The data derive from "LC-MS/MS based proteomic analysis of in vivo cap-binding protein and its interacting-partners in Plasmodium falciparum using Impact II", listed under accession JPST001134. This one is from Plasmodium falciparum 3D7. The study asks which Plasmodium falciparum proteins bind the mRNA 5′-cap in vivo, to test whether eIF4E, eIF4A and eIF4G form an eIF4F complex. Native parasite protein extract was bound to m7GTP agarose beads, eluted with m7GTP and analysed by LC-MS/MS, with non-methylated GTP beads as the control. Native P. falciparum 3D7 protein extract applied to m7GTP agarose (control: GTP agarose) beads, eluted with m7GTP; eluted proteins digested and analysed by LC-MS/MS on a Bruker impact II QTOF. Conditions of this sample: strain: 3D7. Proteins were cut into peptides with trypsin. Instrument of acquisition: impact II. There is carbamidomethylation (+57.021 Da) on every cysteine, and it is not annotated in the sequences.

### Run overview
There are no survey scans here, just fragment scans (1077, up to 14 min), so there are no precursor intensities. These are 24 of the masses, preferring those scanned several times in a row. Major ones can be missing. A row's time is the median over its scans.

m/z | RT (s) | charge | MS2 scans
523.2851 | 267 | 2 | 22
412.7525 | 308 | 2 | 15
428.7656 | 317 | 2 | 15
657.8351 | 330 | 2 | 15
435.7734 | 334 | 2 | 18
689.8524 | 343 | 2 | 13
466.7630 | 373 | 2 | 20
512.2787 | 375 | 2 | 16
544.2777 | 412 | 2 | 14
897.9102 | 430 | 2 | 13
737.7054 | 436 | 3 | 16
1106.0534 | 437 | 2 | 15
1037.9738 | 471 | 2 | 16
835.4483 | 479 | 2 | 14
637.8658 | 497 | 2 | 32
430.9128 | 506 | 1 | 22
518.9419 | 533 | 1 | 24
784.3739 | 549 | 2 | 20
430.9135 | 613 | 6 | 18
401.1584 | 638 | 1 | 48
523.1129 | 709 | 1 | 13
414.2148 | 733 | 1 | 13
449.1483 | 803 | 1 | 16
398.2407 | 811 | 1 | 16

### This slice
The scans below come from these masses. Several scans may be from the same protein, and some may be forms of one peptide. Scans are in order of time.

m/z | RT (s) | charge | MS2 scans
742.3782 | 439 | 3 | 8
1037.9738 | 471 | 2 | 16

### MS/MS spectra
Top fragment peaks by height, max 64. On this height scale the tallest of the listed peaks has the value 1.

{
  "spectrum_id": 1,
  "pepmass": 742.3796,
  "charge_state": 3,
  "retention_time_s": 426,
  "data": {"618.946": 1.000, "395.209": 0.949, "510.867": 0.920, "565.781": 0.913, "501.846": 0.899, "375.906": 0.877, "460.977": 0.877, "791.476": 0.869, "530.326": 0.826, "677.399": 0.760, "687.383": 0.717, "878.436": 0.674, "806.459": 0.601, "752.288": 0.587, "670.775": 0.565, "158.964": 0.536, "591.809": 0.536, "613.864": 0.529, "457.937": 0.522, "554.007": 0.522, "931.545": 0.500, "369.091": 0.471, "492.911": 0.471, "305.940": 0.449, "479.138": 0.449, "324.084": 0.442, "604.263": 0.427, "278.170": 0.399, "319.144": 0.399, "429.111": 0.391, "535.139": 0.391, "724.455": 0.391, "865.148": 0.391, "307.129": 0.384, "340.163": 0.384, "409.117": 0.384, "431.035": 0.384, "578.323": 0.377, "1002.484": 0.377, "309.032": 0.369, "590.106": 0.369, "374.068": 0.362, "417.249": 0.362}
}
First choice: no reliable match

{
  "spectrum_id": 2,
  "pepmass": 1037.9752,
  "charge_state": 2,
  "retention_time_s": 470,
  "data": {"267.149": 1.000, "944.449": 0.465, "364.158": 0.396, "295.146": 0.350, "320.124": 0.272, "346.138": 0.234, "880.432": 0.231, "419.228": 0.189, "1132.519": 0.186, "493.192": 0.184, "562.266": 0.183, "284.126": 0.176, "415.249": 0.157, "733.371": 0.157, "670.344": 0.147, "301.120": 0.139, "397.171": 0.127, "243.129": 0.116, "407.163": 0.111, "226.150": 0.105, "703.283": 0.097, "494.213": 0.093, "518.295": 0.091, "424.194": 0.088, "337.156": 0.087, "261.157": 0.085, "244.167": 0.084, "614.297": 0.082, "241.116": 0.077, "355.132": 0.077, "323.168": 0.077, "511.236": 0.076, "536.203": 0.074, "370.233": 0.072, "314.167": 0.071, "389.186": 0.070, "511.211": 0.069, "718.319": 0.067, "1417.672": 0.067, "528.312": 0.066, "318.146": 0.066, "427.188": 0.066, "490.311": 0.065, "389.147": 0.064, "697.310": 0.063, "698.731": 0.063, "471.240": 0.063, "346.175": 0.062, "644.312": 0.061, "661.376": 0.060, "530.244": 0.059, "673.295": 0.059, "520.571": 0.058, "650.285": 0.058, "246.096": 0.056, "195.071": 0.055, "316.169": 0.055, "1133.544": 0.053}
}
First choice: no peptide assigned

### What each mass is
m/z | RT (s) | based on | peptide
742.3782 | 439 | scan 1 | no label
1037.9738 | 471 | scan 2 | no label